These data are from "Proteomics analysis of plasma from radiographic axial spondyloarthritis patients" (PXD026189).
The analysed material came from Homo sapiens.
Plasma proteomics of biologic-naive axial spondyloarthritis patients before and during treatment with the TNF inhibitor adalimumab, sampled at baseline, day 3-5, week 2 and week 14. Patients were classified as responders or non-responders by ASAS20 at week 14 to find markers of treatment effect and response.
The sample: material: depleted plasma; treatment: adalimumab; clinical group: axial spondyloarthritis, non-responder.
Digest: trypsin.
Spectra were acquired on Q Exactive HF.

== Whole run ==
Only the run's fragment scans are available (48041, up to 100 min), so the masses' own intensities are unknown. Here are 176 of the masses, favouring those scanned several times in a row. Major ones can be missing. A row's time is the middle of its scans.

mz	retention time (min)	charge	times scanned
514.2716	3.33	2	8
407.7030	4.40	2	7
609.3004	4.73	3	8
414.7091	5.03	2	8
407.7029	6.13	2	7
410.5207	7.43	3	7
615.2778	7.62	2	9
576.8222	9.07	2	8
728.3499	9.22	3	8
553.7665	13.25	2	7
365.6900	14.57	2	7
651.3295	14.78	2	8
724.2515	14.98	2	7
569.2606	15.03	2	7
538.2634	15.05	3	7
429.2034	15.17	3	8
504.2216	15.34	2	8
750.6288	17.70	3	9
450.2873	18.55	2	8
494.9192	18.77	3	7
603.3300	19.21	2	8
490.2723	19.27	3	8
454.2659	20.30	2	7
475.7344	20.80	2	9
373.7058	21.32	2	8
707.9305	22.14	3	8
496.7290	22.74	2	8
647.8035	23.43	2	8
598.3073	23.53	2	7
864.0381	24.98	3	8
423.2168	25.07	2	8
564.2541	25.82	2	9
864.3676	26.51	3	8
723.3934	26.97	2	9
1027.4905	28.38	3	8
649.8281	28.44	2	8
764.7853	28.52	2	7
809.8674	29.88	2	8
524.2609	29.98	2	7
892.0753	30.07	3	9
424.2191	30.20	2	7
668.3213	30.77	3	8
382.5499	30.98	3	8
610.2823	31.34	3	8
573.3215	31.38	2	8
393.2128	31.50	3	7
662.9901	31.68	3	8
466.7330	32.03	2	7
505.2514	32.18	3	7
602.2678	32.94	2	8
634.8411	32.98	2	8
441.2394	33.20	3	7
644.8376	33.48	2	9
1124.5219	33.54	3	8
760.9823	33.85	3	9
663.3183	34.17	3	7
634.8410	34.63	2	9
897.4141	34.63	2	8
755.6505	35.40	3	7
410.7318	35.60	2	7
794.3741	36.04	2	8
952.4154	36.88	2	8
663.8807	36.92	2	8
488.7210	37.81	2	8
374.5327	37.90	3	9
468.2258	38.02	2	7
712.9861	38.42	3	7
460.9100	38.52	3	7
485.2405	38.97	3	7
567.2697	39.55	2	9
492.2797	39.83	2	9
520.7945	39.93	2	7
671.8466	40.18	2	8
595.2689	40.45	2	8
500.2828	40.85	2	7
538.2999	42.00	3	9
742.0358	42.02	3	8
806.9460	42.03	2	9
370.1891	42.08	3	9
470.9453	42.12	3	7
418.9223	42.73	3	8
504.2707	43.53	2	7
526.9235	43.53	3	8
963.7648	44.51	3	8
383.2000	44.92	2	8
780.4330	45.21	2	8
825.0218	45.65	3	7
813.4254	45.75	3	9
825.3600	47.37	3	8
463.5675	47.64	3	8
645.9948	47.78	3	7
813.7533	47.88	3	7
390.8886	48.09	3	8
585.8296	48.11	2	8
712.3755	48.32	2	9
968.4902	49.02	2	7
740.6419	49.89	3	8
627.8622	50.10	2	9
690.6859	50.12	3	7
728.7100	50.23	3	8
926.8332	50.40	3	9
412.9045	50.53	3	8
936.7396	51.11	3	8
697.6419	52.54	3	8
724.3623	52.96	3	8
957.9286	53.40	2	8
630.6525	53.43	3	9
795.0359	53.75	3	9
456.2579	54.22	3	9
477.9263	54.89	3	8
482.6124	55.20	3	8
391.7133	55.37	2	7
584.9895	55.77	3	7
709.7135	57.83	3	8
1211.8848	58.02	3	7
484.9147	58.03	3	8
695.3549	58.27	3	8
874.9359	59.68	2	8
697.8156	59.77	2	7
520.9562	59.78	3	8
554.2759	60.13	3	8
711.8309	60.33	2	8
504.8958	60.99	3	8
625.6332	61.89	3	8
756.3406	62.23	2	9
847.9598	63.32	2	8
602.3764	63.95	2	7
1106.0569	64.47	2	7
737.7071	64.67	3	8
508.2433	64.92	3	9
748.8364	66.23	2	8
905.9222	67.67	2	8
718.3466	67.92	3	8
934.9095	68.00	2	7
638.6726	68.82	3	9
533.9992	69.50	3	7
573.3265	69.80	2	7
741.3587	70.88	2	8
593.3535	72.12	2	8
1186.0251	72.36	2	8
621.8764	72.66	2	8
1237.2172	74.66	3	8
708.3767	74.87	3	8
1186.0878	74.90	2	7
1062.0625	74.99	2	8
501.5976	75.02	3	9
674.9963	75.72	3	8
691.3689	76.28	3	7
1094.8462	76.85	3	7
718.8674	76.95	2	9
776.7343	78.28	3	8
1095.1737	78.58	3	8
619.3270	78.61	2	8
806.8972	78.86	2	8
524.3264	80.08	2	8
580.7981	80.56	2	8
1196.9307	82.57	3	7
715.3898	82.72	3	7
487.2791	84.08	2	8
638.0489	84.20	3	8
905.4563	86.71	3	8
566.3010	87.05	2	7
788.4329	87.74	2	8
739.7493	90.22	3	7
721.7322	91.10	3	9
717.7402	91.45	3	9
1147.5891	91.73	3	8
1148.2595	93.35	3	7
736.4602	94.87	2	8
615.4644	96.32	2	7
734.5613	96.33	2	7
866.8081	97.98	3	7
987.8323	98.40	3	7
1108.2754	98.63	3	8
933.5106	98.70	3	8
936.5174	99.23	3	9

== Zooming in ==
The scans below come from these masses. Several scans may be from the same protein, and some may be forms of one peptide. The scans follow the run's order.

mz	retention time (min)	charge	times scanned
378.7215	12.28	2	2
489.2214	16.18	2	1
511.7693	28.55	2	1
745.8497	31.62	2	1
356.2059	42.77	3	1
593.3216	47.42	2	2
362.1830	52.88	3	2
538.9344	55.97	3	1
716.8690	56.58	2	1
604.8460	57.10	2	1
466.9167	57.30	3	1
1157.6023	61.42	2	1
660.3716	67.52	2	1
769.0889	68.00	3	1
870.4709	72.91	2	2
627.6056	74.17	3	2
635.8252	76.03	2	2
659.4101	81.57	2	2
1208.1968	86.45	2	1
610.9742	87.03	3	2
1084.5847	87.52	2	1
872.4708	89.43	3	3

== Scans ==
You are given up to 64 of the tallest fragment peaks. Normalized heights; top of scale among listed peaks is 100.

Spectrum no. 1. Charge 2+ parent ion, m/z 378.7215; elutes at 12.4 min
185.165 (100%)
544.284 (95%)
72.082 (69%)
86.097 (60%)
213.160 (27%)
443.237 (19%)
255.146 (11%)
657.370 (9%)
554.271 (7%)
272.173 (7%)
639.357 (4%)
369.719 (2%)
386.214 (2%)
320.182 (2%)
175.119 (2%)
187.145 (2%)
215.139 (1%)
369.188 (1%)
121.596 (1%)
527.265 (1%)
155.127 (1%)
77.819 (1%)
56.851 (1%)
Proposed sequence: VLTGNPR [0.98]
From: Pigment epithelium-derived factor (SERPINF1, P36955)
Marked peaks:
a2: 185.165
y5: 544.284
Imm-V: 72.082
Imm-L/I: 86.097
b2: 213.160
y4: 443.237
y2-NH3: 255.146
y6: 657.370
y2: 272.173
y6-H2O: 639.357
p-H2O++: 369.719
y3: 386.214
y6-H2O++: 320.182
y1: 175.119
int LT-CO: 187.145
int LT: 215.139
y3-NH3: 369.188

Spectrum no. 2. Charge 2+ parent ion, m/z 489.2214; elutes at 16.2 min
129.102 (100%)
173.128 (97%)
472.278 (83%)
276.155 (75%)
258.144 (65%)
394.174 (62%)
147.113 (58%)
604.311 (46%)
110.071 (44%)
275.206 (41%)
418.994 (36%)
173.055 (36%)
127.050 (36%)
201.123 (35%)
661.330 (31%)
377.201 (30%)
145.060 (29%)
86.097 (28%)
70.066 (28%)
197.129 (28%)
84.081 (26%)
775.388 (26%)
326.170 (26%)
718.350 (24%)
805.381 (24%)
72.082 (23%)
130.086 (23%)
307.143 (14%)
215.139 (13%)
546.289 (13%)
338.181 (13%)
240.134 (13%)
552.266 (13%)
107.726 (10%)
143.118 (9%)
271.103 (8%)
Proposed sequence: GDSGGPLSC[+57.0215]K [0.99]
From: Coagulation factor XI (F11, P03951)
Marked peaks:
y1-H2O: 129.102
y3: 394.174
y1: 147.113
y5: 604.311
b2: 173.055
y6: 661.330
a2: 145.060
Imm-L/I: 86.097
Imm-P: 70.066
Imm-K-NH3: 84.081
y7: 718.350
y8: 805.381
y1-NH3: 130.086
y2: 307.143

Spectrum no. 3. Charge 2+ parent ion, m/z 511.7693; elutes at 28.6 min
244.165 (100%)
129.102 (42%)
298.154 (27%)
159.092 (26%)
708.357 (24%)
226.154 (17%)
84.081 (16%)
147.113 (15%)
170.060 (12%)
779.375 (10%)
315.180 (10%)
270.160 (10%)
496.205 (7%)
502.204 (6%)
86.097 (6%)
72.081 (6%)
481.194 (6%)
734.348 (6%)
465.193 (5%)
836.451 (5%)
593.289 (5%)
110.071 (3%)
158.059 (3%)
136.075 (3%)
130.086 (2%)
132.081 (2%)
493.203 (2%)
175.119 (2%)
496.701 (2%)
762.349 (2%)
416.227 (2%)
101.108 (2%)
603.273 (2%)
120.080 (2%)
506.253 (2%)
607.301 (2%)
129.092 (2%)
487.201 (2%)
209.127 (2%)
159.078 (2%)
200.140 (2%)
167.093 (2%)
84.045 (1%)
Proposed sequence: WKTTFDPK [0.99]
From: Plasma protease C1 inhibitor (SERPING1, P05155)
Marked peaks:
y2: 244.165
y1-H2O: 129.102
b2-NH3: 298.154
Imm-W: 159.092
y6: 708.357
y2-H2O: 226.154
Imm-K-NH3: 84.081
y1: 147.113
b6: 779.375
b2: 315.180
y7: 836.451
y1-NH3: 130.086
b6-NH3: 762.349
b3: 416.227
Imm-K: 101.108
Imm-F: 120.080
y4: 506.253
y5: 607.301

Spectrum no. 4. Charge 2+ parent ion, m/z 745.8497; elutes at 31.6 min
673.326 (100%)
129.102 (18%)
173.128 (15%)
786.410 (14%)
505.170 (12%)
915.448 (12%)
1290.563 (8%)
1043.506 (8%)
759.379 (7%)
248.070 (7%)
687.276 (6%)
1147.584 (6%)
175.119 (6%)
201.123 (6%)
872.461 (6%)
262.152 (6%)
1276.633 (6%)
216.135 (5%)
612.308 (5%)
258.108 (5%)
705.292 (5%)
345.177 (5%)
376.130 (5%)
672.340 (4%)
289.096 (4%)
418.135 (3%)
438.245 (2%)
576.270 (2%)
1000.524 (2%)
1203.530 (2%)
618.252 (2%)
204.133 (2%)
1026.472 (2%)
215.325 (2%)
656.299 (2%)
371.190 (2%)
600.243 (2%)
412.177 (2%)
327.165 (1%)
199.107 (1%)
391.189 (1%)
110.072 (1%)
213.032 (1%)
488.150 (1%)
Proposed sequence: SISC[+57.0215]QEIPGQQ[+0.9840]SR [0.90] / SISC[+57.0215]QEIPGQ[+0.9840]QSR [0.05]
Localization is not certain.
From: Properdin (CFP, P27918)
Marked peaks for the leading candidate:
y6: 673.326
a2: 173.128
y7: 786.410
int SC[+57.0215]QE: 505.170
y8: 915.448
y11: 1290.563
y9: 1043.506
int SC[+57.0215]: 248.070
b6-H2O: 687.276
y1: 175.119
b2: 201.123
y2: 262.152
int QE: 258.108
b6: 705.292
int SC[+57.0215]Q: 376.130
int C[+57.0215]Q: 289.096
int C[+57.0215]QE: 418.135
y5: 576.270
y10: 1203.530
y9-NH3: 1026.472
y6-NH3: 656.299
int QEI: 371.190
y3: 391.189

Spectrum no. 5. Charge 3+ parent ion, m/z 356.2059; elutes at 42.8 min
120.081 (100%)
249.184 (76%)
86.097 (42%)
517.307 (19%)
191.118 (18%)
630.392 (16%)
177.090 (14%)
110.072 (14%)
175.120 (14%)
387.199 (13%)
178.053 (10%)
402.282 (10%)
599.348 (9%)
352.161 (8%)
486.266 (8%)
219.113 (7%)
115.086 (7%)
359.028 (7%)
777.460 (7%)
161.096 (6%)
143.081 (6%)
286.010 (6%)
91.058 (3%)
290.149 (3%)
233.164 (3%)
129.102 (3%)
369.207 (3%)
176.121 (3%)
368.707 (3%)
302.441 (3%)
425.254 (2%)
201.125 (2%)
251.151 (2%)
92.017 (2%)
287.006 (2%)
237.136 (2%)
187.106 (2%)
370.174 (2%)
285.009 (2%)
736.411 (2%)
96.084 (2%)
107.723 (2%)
Proposed sequence: FAAFIDKVR [0.99]
From: Keratin, type II cuticular Hb3 (KRT83, P78385) (or a close relative), a common contaminant
Marked peaks:
Imm-F: 120.081
Imm-L/I: 86.097
y4: 517.307
a2: 191.118
y5: 630.392
y1: 175.120
y3: 402.282
b2: 219.113
int AA-CO: 115.086
y6: 777.460
int AA: 143.081
b3: 290.149
y1 13C: 176.121
Probably co-isolated: IDVHLVPDR, charge 3, m/z 355.20; its peaks: y3 387.199, y4 486.266, y5 599.348, y6 736.411

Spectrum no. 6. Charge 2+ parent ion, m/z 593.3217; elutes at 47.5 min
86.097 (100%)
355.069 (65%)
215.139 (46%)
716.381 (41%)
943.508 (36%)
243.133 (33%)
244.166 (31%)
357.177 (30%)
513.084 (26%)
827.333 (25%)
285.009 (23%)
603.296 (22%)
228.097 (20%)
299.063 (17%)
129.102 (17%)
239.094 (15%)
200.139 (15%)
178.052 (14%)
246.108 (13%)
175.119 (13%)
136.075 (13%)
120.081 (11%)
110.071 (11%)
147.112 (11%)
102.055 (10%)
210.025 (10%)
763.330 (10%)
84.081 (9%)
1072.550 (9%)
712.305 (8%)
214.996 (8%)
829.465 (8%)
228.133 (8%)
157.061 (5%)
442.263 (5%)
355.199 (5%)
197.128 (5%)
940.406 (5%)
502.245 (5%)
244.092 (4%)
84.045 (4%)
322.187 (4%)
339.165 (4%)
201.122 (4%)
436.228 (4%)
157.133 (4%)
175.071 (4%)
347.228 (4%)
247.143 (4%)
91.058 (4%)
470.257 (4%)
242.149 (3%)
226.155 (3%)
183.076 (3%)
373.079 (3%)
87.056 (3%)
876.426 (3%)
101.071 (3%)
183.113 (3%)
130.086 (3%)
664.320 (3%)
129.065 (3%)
Proposed sequence: IQ[+0.9840]NILTEEPK [0.99]
From: Serum paraoxonase/arylesterase 1 (PON1, P27169)
Marked peaks:
Imm-L/I: 86.097
a2: 215.139
y6: 716.381
y8: 943.508
b2: 243.133
y2: 244.166
b3: 357.177
y5: 603.296
y1-H2O: 129.102
int NI-CO: 200.139
y1: 147.112
Imm-E: 102.055
Imm-K-NH3: 84.081
y9: 1072.550
y7: 829.465
int NI: 228.133
a4: 442.263
y3-H2O: 355.199
y4: 502.245
int Q[+0.9840]N: 244.092
Imm-E-H2O: 84.045
b3-H2O: 339.165
b4: 470.257
y2-H2O: 226.155
Imm-N: 87.056
y1-NH3: 130.086

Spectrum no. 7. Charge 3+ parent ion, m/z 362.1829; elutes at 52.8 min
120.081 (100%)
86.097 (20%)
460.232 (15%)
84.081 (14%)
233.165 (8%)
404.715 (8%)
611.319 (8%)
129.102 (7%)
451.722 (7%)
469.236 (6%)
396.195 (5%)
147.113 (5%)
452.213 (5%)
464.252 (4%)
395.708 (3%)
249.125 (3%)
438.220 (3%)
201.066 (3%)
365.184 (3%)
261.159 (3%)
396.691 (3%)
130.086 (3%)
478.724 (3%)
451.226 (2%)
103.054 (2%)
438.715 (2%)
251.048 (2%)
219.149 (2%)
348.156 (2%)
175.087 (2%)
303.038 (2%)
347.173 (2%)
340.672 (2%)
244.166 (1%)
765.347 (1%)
Proposed sequence: FKFQEEEK [0.40] / LYHAFSAM[+15.9949]K with an M+1 precursor [0.10]
Different peptides fit this precursor.
From: Serum paraoxonase/arylesterase 1 (PON1, P27169), if the peptide is right
Marked peaks for the leading candidate:
Imm-F: 120.081
y7-H2O++: 460.232
Imm-K-NH3: 84.081
y1-H2O: 129.102
y7++: 469.236
b6-H2O++: 396.195
y1: 147.113
y1-NH3: 130.086
b5++: 340.672

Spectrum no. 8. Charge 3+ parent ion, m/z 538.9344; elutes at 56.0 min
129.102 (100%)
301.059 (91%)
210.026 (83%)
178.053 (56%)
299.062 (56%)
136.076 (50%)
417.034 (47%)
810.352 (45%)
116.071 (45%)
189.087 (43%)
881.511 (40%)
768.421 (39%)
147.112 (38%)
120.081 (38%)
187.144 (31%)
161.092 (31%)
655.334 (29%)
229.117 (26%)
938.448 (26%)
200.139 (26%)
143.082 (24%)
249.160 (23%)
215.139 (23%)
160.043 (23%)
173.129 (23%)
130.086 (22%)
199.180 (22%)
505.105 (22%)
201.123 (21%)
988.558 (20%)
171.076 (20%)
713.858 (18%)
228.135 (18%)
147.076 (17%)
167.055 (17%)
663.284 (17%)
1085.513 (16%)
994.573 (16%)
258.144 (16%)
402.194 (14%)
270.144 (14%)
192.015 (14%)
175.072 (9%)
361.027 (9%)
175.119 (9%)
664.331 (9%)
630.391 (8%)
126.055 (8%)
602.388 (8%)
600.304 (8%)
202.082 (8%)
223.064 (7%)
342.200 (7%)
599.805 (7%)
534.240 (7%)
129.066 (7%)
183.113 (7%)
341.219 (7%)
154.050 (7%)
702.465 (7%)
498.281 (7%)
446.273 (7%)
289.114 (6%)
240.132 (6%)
Proposed sequence: STVELFKFQ[+0.9840]EEEK [0.99]
From: Serum paraoxonase/arylesterase 1 (PON1, P27169)
Marked peaks:
y1-H2O: 129.102
y6: 810.352
b2: 189.087
y1: 147.112
Imm-F: 120.081
a2: 161.092
y7: 938.448
y1-NH3: 130.086
b2-H2O: 171.076
y11++: 713.858
y5: 663.284
y8: 1085.513
y2-H2O: 258.144
b3-H2O: 270.144
y10++: 664.331
y9++ 13C: 600.304
int VEL: 342.200
y9++: 599.805
y4: 534.240

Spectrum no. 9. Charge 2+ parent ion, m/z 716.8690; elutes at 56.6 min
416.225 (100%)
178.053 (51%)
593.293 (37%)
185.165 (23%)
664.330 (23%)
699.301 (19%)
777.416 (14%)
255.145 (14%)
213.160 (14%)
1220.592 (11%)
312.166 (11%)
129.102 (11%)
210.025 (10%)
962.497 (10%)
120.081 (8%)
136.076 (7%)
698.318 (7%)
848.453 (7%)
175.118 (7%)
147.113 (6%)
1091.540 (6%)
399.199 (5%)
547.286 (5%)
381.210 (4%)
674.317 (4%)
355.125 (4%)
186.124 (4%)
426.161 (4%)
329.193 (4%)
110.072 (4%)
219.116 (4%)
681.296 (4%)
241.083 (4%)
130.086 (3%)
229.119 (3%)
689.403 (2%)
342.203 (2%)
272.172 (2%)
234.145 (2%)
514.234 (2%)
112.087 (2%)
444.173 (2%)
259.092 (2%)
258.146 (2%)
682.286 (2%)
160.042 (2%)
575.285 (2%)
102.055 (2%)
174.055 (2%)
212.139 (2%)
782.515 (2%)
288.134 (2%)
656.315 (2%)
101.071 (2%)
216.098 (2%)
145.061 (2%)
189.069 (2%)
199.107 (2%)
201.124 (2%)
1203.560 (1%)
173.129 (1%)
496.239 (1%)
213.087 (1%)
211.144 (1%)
Proposed sequence: LVEENALAPDFSK [0.99]
From: Multimerin-1 (MMRN1, Q13201)
Marked peaks:
y5: 593.293
a2: 185.165
y6: 664.330
y7: 777.416
b2: 213.160
y1-H2O: 129.102
y9: 962.497
Imm-F: 120.081
y8: 848.453
y1: 147.113
y10: 1091.540
y3: 381.210
y1-NH3: 130.086
b3: 342.203
y2: 234.145
int EENA: 444.173
y5-H2O: 575.285
Imm-E: 102.055
y11-NH3: 1203.560
y4: 496.239

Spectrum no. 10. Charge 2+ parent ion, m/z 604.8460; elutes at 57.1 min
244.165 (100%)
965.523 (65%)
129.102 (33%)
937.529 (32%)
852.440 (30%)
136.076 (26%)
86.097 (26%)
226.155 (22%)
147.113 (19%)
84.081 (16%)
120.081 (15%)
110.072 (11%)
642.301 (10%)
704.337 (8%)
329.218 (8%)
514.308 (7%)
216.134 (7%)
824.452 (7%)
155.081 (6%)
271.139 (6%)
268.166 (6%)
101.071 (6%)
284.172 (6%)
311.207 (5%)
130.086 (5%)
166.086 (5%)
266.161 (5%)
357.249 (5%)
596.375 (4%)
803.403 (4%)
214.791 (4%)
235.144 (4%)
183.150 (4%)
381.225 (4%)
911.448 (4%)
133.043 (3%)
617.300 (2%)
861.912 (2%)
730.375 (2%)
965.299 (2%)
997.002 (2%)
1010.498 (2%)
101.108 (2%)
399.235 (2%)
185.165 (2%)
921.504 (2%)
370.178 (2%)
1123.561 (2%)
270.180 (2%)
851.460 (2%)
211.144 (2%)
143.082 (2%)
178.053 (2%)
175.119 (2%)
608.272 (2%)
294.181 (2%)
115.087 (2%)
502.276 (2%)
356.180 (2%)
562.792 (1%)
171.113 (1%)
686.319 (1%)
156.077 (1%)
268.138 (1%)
Proposed sequence: [-17.0265]-QRLC[+57.0215]TPLLPK [0.99]
From: Properdin (CFP, P27918)
Marked peaks:
y2: 244.165
b8: 965.523
y1-H2O: 129.102
a8: 937.529
b7: 852.440
Imm-L/I: 86.097
y2-H2O: 226.155
y1: 147.113
Imm-K-NH3: 84.081
b5: 642.301
Imm-Q: 101.071
y1-NH3: 130.086
y3: 357.249
int PL-CO: 183.150
b3: 381.225
Imm-C(cam): 133.043
Imm-K: 101.108
b6++: 370.178
int PL: 211.144
b2: 268.138

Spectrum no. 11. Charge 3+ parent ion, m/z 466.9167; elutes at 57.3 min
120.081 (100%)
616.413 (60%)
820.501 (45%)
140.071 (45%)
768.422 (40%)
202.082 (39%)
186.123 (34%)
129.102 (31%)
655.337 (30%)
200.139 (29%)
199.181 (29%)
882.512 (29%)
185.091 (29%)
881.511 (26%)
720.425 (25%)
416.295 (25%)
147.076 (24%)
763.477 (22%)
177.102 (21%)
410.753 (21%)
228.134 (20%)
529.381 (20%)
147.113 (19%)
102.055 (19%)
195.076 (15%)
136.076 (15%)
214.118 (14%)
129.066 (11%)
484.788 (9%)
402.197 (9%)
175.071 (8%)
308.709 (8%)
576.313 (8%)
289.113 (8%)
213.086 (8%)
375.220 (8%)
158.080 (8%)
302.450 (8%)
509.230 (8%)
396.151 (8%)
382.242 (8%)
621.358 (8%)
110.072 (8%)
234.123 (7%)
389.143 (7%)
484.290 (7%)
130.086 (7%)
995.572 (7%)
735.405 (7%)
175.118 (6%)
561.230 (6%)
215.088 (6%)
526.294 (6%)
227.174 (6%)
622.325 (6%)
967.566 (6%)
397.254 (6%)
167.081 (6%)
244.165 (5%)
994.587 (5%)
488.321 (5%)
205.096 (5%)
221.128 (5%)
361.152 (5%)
Proposed sequence: ETSNFGFSLLRK [0.99]
From: Protein Z-dependent protease inhibitor (SERPINA10, Q9UK55)
Marked peaks:
Imm-F: 120.081
y5: 616.413
y7: 820.501
y1-H2O: 129.102
y3-NH3++: 200.139
y3: 416.295
y6: 763.477
y7++: 410.753
y4: 529.381
y1: 147.113
a1: 102.055
y8++ 13C: 484.788
y5++: 308.709
y10-NH3++: 576.313
b2-H2O: 213.086
y6++: 382.242
y8++: 484.290
y1-NH3: 130.086
b5-H2O: 561.230
y8: 967.566

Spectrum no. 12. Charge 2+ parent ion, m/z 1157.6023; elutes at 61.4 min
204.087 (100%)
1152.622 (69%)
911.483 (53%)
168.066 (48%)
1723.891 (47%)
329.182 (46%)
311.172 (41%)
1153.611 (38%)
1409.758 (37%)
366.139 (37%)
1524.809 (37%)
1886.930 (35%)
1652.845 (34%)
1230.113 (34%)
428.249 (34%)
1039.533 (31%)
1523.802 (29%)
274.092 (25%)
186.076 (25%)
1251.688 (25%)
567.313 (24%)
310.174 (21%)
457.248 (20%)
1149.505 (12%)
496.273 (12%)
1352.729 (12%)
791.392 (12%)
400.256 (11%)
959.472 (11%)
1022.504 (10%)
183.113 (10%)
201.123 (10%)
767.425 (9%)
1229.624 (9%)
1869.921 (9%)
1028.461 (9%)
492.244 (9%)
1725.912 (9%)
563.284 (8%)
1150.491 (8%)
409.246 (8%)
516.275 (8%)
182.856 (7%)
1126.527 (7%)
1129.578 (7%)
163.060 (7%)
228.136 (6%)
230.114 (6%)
Proposed sequence: VTQVYAENGTVLQGSTVASVYK [0.99]
From: Serum paraoxonase/arylesterase 1 (PON1, P27169)
Marked peaks:
y11: 1152.622
y9: 911.483
y17: 1723.891
b3: 329.182
b3-H2O: 311.172
y14: 1409.758
y15 13C: 1524.809
y18: 1886.930
y16: 1652.845
b4: 428.249
y10: 1039.533
y15: 1523.802
y12: 1251.688
y5: 567.313
y2: 310.174
y4: 496.273
y13: 1352.729
b7: 791.392
a4: 400.256
y10-NH3: 1022.504
b2-H2O: 183.113
b2: 201.123
y7: 767.425
y18-NH3: 1869.921
int TQVY: 492.244
y3: 409.246
int QV: 228.136
int TQ: 230.114

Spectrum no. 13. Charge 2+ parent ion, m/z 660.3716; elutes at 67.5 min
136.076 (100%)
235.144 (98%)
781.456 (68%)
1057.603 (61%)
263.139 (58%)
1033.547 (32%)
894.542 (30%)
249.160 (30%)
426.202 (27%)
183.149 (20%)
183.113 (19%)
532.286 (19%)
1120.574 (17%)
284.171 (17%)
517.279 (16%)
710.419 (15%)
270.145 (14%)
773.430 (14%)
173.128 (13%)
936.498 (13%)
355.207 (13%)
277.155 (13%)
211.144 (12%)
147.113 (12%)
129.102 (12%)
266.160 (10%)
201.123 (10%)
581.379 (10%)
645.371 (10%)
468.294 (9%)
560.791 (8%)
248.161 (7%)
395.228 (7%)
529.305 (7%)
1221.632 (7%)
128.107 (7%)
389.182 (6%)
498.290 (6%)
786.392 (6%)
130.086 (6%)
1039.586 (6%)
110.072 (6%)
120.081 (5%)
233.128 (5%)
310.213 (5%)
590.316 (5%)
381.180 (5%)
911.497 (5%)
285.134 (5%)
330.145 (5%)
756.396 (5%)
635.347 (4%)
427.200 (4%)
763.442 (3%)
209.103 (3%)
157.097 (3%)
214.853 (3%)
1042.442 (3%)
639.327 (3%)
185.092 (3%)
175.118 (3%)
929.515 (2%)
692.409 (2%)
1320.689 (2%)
Proposed sequence: YVYIAELLAHK [0.99]
From: Serum paraoxonase/arylesterase 1 (PON1, P27169)
Marked peaks:
Imm-Y: 136.076
a2: 235.144
y7: 781.456
y9: 1057.603
b2: 263.139
y8: 894.542
int YI-CO: 249.160
b3: 426.202
y2: 284.171
y6: 710.419
y3: 355.207
int YI: 277.155
y1: 147.113
y1-H2O: 129.102
y2-H2O: 266.160
y5: 581.379
y4: 468.294
y9++: 529.305
y1-NH3: 130.086
y9-H2O: 1039.586
Imm-H: 110.072
y7-H2O: 763.442
int AH: 209.103
y6-H2O: 692.409

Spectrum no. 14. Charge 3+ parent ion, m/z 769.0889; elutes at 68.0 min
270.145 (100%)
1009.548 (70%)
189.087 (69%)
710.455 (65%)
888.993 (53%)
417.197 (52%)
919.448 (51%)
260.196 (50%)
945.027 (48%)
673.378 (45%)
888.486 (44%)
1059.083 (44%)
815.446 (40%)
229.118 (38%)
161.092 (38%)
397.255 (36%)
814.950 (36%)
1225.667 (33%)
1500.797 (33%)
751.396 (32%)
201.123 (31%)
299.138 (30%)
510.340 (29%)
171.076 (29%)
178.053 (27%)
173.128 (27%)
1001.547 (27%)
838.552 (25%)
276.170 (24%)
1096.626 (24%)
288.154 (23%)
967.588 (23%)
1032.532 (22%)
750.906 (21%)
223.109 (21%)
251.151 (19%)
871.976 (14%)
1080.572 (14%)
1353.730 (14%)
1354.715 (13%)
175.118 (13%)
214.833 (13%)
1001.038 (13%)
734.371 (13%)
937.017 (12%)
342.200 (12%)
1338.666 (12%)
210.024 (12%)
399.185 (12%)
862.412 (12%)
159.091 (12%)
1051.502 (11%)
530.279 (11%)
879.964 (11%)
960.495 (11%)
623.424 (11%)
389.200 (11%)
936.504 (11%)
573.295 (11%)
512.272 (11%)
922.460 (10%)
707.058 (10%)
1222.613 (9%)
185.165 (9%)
Relative to scan 8, the neutral mass is about 690.46 Da heavier. The peaks in common include scan 8's b2. Moved by the same mass, divided by the ion's charge: that scan's y5 to 1353.730 (y11 here), y6 to 1500.797 (y12 here), y9++ to 945.027 (y15++ here), y10++ to 1009.548 (y16++ here), y11++ to 1059.083 (y17++ here).
Proposed sequence: STVELFKFQEEEKSLLHLK [0.99]
From: Serum paraoxonase/arylesterase 1 (PON1, P27169)
Marked peaks:
b3-H2O: 270.145
y16++: 1009.548
b2: 189.087
y6: 710.455
y14++ 13C: 888.993
b4: 417.197
y2: 260.196
y15++: 945.027
y14++: 888.486
y17++: 1059.083
y13++ 13C: 815.446
int VE: 229.118
a2: 161.092
y3: 397.255
y13++: 814.950
y10: 1225.667
y12: 1500.797
int TV: 201.123
y4: 510.340
b2-H2O: 171.076
int TV-CO: 173.128
y16-NH3++ 13C: 1001.547
y7: 838.552
int FK: 276.170
y9: 1096.626
b3: 288.154
y8: 967.588
y12++: 750.906
int LH: 251.151
b9: 1080.572
y11: 1353.730
y16-NH3++: 1001.038
int VEL: 342.200
b11: 1338.666
b4-H2O: 399.185
b5: 530.279
y14-NH3++: 879.964
y5: 623.424
a4: 389.200
y15-NH3++: 936.504
b5-H2O: 512.272

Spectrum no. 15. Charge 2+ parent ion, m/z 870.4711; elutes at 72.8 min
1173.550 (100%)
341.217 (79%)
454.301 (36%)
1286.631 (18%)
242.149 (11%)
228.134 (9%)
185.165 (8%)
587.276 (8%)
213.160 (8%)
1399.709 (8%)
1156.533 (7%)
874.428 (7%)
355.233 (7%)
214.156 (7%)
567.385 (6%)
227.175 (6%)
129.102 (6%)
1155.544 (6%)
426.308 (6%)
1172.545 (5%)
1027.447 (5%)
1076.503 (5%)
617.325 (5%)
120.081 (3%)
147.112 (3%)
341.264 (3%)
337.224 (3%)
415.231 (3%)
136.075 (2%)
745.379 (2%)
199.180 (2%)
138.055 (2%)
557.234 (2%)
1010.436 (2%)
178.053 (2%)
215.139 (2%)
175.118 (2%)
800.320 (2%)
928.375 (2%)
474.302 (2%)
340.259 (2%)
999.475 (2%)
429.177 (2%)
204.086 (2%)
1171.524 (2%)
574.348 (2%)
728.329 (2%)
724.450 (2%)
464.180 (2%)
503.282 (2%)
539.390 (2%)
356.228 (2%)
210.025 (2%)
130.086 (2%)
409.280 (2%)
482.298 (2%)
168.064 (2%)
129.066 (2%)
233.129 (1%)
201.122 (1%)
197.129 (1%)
Proposed sequence: no confident match

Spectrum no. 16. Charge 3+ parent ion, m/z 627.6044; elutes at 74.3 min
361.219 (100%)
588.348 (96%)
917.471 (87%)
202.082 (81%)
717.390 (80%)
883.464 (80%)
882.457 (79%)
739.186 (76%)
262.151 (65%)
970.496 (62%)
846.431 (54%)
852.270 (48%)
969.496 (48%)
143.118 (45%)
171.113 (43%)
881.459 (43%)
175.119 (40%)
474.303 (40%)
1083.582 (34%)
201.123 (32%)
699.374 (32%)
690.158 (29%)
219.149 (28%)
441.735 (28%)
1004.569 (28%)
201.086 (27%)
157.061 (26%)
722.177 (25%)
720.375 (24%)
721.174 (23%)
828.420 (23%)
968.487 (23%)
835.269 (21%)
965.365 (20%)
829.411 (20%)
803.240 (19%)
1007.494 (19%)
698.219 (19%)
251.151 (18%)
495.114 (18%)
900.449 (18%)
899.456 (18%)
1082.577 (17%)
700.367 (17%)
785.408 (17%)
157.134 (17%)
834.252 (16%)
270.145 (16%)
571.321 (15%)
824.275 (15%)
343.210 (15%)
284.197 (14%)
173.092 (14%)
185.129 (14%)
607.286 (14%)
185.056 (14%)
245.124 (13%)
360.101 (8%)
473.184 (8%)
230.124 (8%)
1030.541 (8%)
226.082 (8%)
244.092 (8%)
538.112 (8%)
Proposed sequence: none found

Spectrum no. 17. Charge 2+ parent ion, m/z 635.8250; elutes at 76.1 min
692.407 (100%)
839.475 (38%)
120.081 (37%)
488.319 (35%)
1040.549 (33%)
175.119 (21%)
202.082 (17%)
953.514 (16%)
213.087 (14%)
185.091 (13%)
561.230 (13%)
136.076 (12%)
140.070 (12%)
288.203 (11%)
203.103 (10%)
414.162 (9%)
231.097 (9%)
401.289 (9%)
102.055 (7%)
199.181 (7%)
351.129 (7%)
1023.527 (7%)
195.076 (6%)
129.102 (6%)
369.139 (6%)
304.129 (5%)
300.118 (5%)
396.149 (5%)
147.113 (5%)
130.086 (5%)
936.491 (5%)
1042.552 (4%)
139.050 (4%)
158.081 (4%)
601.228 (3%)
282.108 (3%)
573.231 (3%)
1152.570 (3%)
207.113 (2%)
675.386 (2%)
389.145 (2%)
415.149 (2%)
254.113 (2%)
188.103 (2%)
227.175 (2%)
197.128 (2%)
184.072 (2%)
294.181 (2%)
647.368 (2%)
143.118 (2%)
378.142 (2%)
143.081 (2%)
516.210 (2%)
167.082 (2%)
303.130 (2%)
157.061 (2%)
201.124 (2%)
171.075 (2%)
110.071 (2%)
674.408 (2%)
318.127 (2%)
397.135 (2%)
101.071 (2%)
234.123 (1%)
Relative to scan 11, the neutral mass is about 128.09 Da lighter. Shifted by that mass: that scan's y3 to 288.203 (y2 here), y4 to 401.289 (y3 here), y5 to 488.319 (y4 here), y7 to 692.407 (y6 here), y8 to 839.475 (y7 here).
Proposed sequence: ETSNFGFSLLR [0.99]
From: Protein Z-dependent protease inhibitor (SERPINA10, Q9UK55)
Marked peaks:
y6: 692.407
y7: 839.475
Imm-F: 120.081
y4: 488.319
y9: 1040.549
y1: 175.119
int SN: 202.082
y8: 953.514
b2-H2O: 213.087
b5-H2O: 561.230
y2: 288.203
a2: 203.103
b4-H2O: 414.162
b2: 231.097
y3: 401.289
a1: 102.055
int LL-CO: 199.181
y9-NH3: 1023.527
b3-H2O: 300.118
y8-NH3: 936.491
y6-NH3: 675.386
b4-NH3: 415.149
int LL: 227.175
int SN-H2O: 184.072
int TSN: 303.130
int SL: 201.124
b3: 318.127

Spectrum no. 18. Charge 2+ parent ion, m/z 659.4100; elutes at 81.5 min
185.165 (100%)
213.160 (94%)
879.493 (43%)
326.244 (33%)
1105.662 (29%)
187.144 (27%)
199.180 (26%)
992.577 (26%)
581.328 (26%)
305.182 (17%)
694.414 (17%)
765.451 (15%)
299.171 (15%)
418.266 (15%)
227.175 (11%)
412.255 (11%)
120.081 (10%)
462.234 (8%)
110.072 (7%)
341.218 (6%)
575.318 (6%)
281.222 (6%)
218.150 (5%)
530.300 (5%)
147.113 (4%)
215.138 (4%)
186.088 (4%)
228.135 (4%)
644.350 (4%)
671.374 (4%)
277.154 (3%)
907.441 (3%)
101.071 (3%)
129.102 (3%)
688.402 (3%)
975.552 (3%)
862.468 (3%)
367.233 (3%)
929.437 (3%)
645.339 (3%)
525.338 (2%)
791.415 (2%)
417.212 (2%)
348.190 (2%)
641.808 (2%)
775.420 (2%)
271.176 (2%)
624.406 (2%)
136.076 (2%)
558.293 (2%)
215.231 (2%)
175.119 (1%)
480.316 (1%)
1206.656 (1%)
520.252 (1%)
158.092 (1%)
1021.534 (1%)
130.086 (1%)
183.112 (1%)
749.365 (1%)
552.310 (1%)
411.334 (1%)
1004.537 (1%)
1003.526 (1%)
Proposed sequence: LVLLNAIYLSAK [0.99]
From: Plasma protease C1 inhibitor (SERPING1, P05155)
Marked peaks:
a2: 185.165
b2: 213.160
y8: 879.493
b3: 326.244
y10: 1105.662
int LL-CO: 199.180
y9: 992.577
y5: 581.328
y3: 305.182
y6: 694.414
y7: 765.451
int LNA: 299.171
y4: 418.266
int LL: 227.175
int LLNA: 412.255
int NAIY: 462.234
int LLN: 341.218
y2: 218.150
y1: 147.113
int NA: 186.088
int LN: 228.135
int IY: 277.154
y1-H2O: 129.102
y9-NH3: 975.552
y8-NH3: 862.468
int AIY: 348.190
b6: 624.406
Imm-Y: 136.076
int NA-CO: 158.092
y1-NH3: 130.086

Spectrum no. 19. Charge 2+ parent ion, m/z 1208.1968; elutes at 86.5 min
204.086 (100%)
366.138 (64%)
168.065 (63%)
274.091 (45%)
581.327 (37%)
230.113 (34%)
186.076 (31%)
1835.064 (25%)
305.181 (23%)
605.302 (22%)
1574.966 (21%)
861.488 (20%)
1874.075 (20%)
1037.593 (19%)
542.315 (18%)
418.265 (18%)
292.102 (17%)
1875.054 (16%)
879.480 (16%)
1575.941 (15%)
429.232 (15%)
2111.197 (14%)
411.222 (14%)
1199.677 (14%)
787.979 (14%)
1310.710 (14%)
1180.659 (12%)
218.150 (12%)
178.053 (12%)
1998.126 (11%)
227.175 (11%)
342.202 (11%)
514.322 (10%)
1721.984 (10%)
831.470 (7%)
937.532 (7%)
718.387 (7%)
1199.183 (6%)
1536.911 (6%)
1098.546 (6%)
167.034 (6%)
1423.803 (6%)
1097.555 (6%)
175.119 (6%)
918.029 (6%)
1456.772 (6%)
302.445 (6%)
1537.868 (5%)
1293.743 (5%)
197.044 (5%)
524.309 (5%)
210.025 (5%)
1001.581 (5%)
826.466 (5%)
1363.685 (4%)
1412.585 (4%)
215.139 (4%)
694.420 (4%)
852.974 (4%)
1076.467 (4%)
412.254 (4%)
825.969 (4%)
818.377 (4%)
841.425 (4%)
Against scan 18, the neutral mass is about 1097.57 Da heavier. Recurring here: that scan's y2, y3, y4, y5, y6 and y8. Shifted by that mass: that scan's b2 to 1310.710 (b12 here), b3 to 1423.803 (b13 here), b6 to 1721.984 (b16 here).
Proposed sequence: LLDSLPSDTRLVLLNAIYLSAK [0.99]
From: Plasma protease C1 inhibitor (SERPING1, P05155)
Marked peaks:
y5: 581.327
b17: 1835.064
y3: 305.181
y14: 1574.966
b16++: 861.488
y17: 1874.075
y19++: 1037.593
b5: 542.315
y4: 418.265
y8: 879.480
b4: 429.232
b19: 2111.197
b4-H2O: 411.222
p-NH3++: 1199.677
y14++: 787.979
b12: 1310.710
y2: 218.150
b18: 1998.126
b2: 227.175
b3: 342.202
a5: 514.322
b16: 1721.984
y17++: 937.532
p-H2O++: 1199.183
b14: 1536.911
b13: 1423.803
b17++: 918.029
b5-H2O: 524.309
b15++ 13C: 826.466
y6: 694.420
b16-NH3++: 852.974
int LLNA: 412.254
b15++: 825.969
b8: 841.425

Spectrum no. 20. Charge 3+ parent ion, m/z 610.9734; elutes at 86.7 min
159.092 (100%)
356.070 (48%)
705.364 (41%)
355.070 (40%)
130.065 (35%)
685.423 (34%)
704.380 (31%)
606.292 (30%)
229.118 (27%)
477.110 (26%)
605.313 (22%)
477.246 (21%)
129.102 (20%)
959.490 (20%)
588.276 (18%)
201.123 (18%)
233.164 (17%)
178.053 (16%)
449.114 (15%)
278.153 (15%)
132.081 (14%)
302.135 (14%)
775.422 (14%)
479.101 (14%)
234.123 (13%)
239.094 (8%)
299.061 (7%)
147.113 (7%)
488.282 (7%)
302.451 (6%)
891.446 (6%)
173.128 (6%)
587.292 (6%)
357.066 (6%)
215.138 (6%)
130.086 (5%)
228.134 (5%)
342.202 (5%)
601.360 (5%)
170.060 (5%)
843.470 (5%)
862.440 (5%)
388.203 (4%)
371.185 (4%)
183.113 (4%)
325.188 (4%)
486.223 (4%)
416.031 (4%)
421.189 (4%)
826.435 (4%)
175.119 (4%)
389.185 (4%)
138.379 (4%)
Proposed sequence: LDLQEINNWVQ[+0.9840]AQMK [0.60] / LDLQEIN[+0.9840]NWVQAQMK [0.10] / LDLQEINN[+0.9840]WVQAQMK [0.10] / LDLQ[+0.9840]EINNWVQAQMK [0.10]
Localization is not certain.
From: Pigment epithelium-derived factor (SERPINF1, P36955)
Marked peaks for the leading candidate:
Imm-W: 159.092
y6: 705.364
y5: 606.292
b2: 229.118
y4: 477.246
y1-H2O: 129.102
a2: 201.123
y2: 278.153
y1: 147.113
y7: 891.446
y1-NH3: 130.086
b3: 342.202
y3-H2O: 388.203
int DLQE: 486.223
b7: 826.435
y3-NH3: 389.185

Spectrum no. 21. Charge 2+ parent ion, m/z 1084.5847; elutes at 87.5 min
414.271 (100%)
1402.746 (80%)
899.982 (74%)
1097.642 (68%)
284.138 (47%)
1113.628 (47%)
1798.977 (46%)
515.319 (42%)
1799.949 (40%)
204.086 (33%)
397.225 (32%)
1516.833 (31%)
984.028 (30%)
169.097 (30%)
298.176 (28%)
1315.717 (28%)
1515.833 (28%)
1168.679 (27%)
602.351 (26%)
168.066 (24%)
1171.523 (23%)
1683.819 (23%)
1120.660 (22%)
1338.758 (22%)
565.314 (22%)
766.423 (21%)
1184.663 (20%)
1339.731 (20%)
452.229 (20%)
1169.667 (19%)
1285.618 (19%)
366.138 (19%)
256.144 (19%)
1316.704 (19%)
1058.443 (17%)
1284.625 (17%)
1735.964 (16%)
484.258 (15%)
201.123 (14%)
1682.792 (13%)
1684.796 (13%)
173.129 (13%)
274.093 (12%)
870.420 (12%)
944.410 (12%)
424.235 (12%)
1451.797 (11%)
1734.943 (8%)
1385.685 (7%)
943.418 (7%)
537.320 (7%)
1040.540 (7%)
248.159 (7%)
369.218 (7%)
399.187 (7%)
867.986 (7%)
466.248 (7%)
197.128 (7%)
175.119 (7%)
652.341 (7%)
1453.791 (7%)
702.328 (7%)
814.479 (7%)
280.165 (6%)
Proposed sequence: unassigned
Seems to contain ions of: SLPAPWLSM[+15.9949]APVSWITPGLK, charge 2, m/z 1084.09; its peaks: b2 201.123, b3 298.176, y4 414.271, y5 515.319, b6 652.341, y7 814.479, y10 1097.642, y11 1168.679, y12 1315.717, y13 1402.746, y14 1515.833

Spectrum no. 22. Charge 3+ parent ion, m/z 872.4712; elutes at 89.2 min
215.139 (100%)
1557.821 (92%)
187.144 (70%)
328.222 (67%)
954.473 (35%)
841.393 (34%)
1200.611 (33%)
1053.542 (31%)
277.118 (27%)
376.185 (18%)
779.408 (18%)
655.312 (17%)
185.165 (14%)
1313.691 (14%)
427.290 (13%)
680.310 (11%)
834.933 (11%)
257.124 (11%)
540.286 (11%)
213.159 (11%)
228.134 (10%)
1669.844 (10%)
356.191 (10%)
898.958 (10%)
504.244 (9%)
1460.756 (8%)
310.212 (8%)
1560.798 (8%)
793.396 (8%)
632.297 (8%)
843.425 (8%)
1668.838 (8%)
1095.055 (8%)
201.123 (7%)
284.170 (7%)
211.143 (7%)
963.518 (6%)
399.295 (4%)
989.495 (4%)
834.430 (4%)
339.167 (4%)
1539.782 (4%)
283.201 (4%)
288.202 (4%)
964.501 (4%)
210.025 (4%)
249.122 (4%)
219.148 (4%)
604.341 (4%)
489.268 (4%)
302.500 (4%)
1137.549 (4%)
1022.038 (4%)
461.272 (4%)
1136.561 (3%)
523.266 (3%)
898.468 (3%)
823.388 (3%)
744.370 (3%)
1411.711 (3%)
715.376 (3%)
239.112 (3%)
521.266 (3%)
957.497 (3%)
Proposed sequence: TLLVFEVQQPFLFVLWDQQHK [0.99]
From: Plasma protease C1 inhibitor (SERPING1, P05155)
Marked peaks:
b2: 215.139
y12: 1557.821
a2: 187.144
b3: 328.222
y7: 954.473
y6: 841.393
y9: 1200.611
y8: 1053.542
int FE: 277.118
int VFE: 376.185
y12++: 779.408
y5: 655.312
int LV-CO: 185.165
y10: 1313.691
b4: 427.290
y13-NH3++: 834.933
int QQ: 257.124
y4: 540.286
int LV: 213.159
int VQ: 228.134
y13-NH3 13C: 1669.844
int VQQ: 356.191
y14-NH3++: 898.958
int FEVQ: 504.244
y11: 1460.756
b3-H2O: 310.212
y13-NH3: 1668.838
y17++: 1095.055
y2: 284.170
a4: 399.295
y13-H2O++: 834.430
int FE-CO: 249.122
int LVFE: 489.268
y14-H2O++: 898.468
y6-H2O: 823.388

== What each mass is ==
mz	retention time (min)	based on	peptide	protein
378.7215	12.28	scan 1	VLTGNPR	SERPINF1
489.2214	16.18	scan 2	GDSGGPLSC[+57.0215]K	F11
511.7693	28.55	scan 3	WKTTFDPK	SERPING1
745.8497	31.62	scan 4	SISC[+57.0215]QEIPGQQ[+0.9840]SR (site uncertain)	CFP
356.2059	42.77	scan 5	FAAFIDKVR	KRT83 (or a close relative), a contaminant
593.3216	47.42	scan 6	IQ[+0.9840]NILTEEPK	PON1
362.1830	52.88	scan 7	FKFQEEEK (only a guess)	PON1, if the peptide is right
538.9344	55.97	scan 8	STVELFKFQ[+0.9840]EEEK	PON1
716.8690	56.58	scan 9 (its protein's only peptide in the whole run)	LVEENALAPDFSK	MMRN1 (rests on one peptide)
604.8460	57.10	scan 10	[-17.0265]-QRLC[+57.0215]TPLLPK	CFP
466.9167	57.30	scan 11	ETSNFGFSLLRK	SERPINA10
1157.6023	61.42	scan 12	VTQVYAENGTVLQGSTVASVYK	PON1
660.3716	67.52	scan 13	YVYIAELLAHK	PON1
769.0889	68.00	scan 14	STVELFKFQEEEKSLLHLK	PON1
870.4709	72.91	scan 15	unassigned	-
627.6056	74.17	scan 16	unassigned	-
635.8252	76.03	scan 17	ETSNFGFSLLR	SERPINA10
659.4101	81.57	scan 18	LVLLNAIYLSAK	SERPING1
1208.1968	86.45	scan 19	LLDSLPSDTRLVLLNAIYLSAK	SERPING1
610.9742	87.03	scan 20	LDLQEINNWVQ[+0.9840]AQMK (site uncertain)	SERPINF1
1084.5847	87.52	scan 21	unassigned	-
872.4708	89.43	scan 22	TLLVFEVQQPFLFVLWDQQHK	SERPING1

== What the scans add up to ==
- Scans 1 and 20: 2 peptides of Pigment epithelium-derived factor (SERPINF1, P36955). These scans cover residues 168-189 of its 418 residues.
- Scans 3, 18, 19 and 22: 4 peptides of Plasma protease C1 inhibitor (SERPING1, P05155). These scans cover residues 277-306 and 467-487 of its 500 residues.
- Scans 4 and 10: 2 peptides of Properdin (CFP, P27918). These scans cover residues 334-346 and 404-413 of its 469 residues.
- Scans 6, 8, 12, 13 and 14: 5 peptides of Serum paraoxonase/arylesterase 1 (PON1, P27169). These scans cover residues 139-157, 234-244 and 307-338 of its 355 residues. Scan 7 may belong here too.
- Scans 11 and 17: 2 peptides of Protein Z-dependent protease inhibitor (SERPINA10, Q9UK55). These scans cover residues 78-89 of its 444 residues.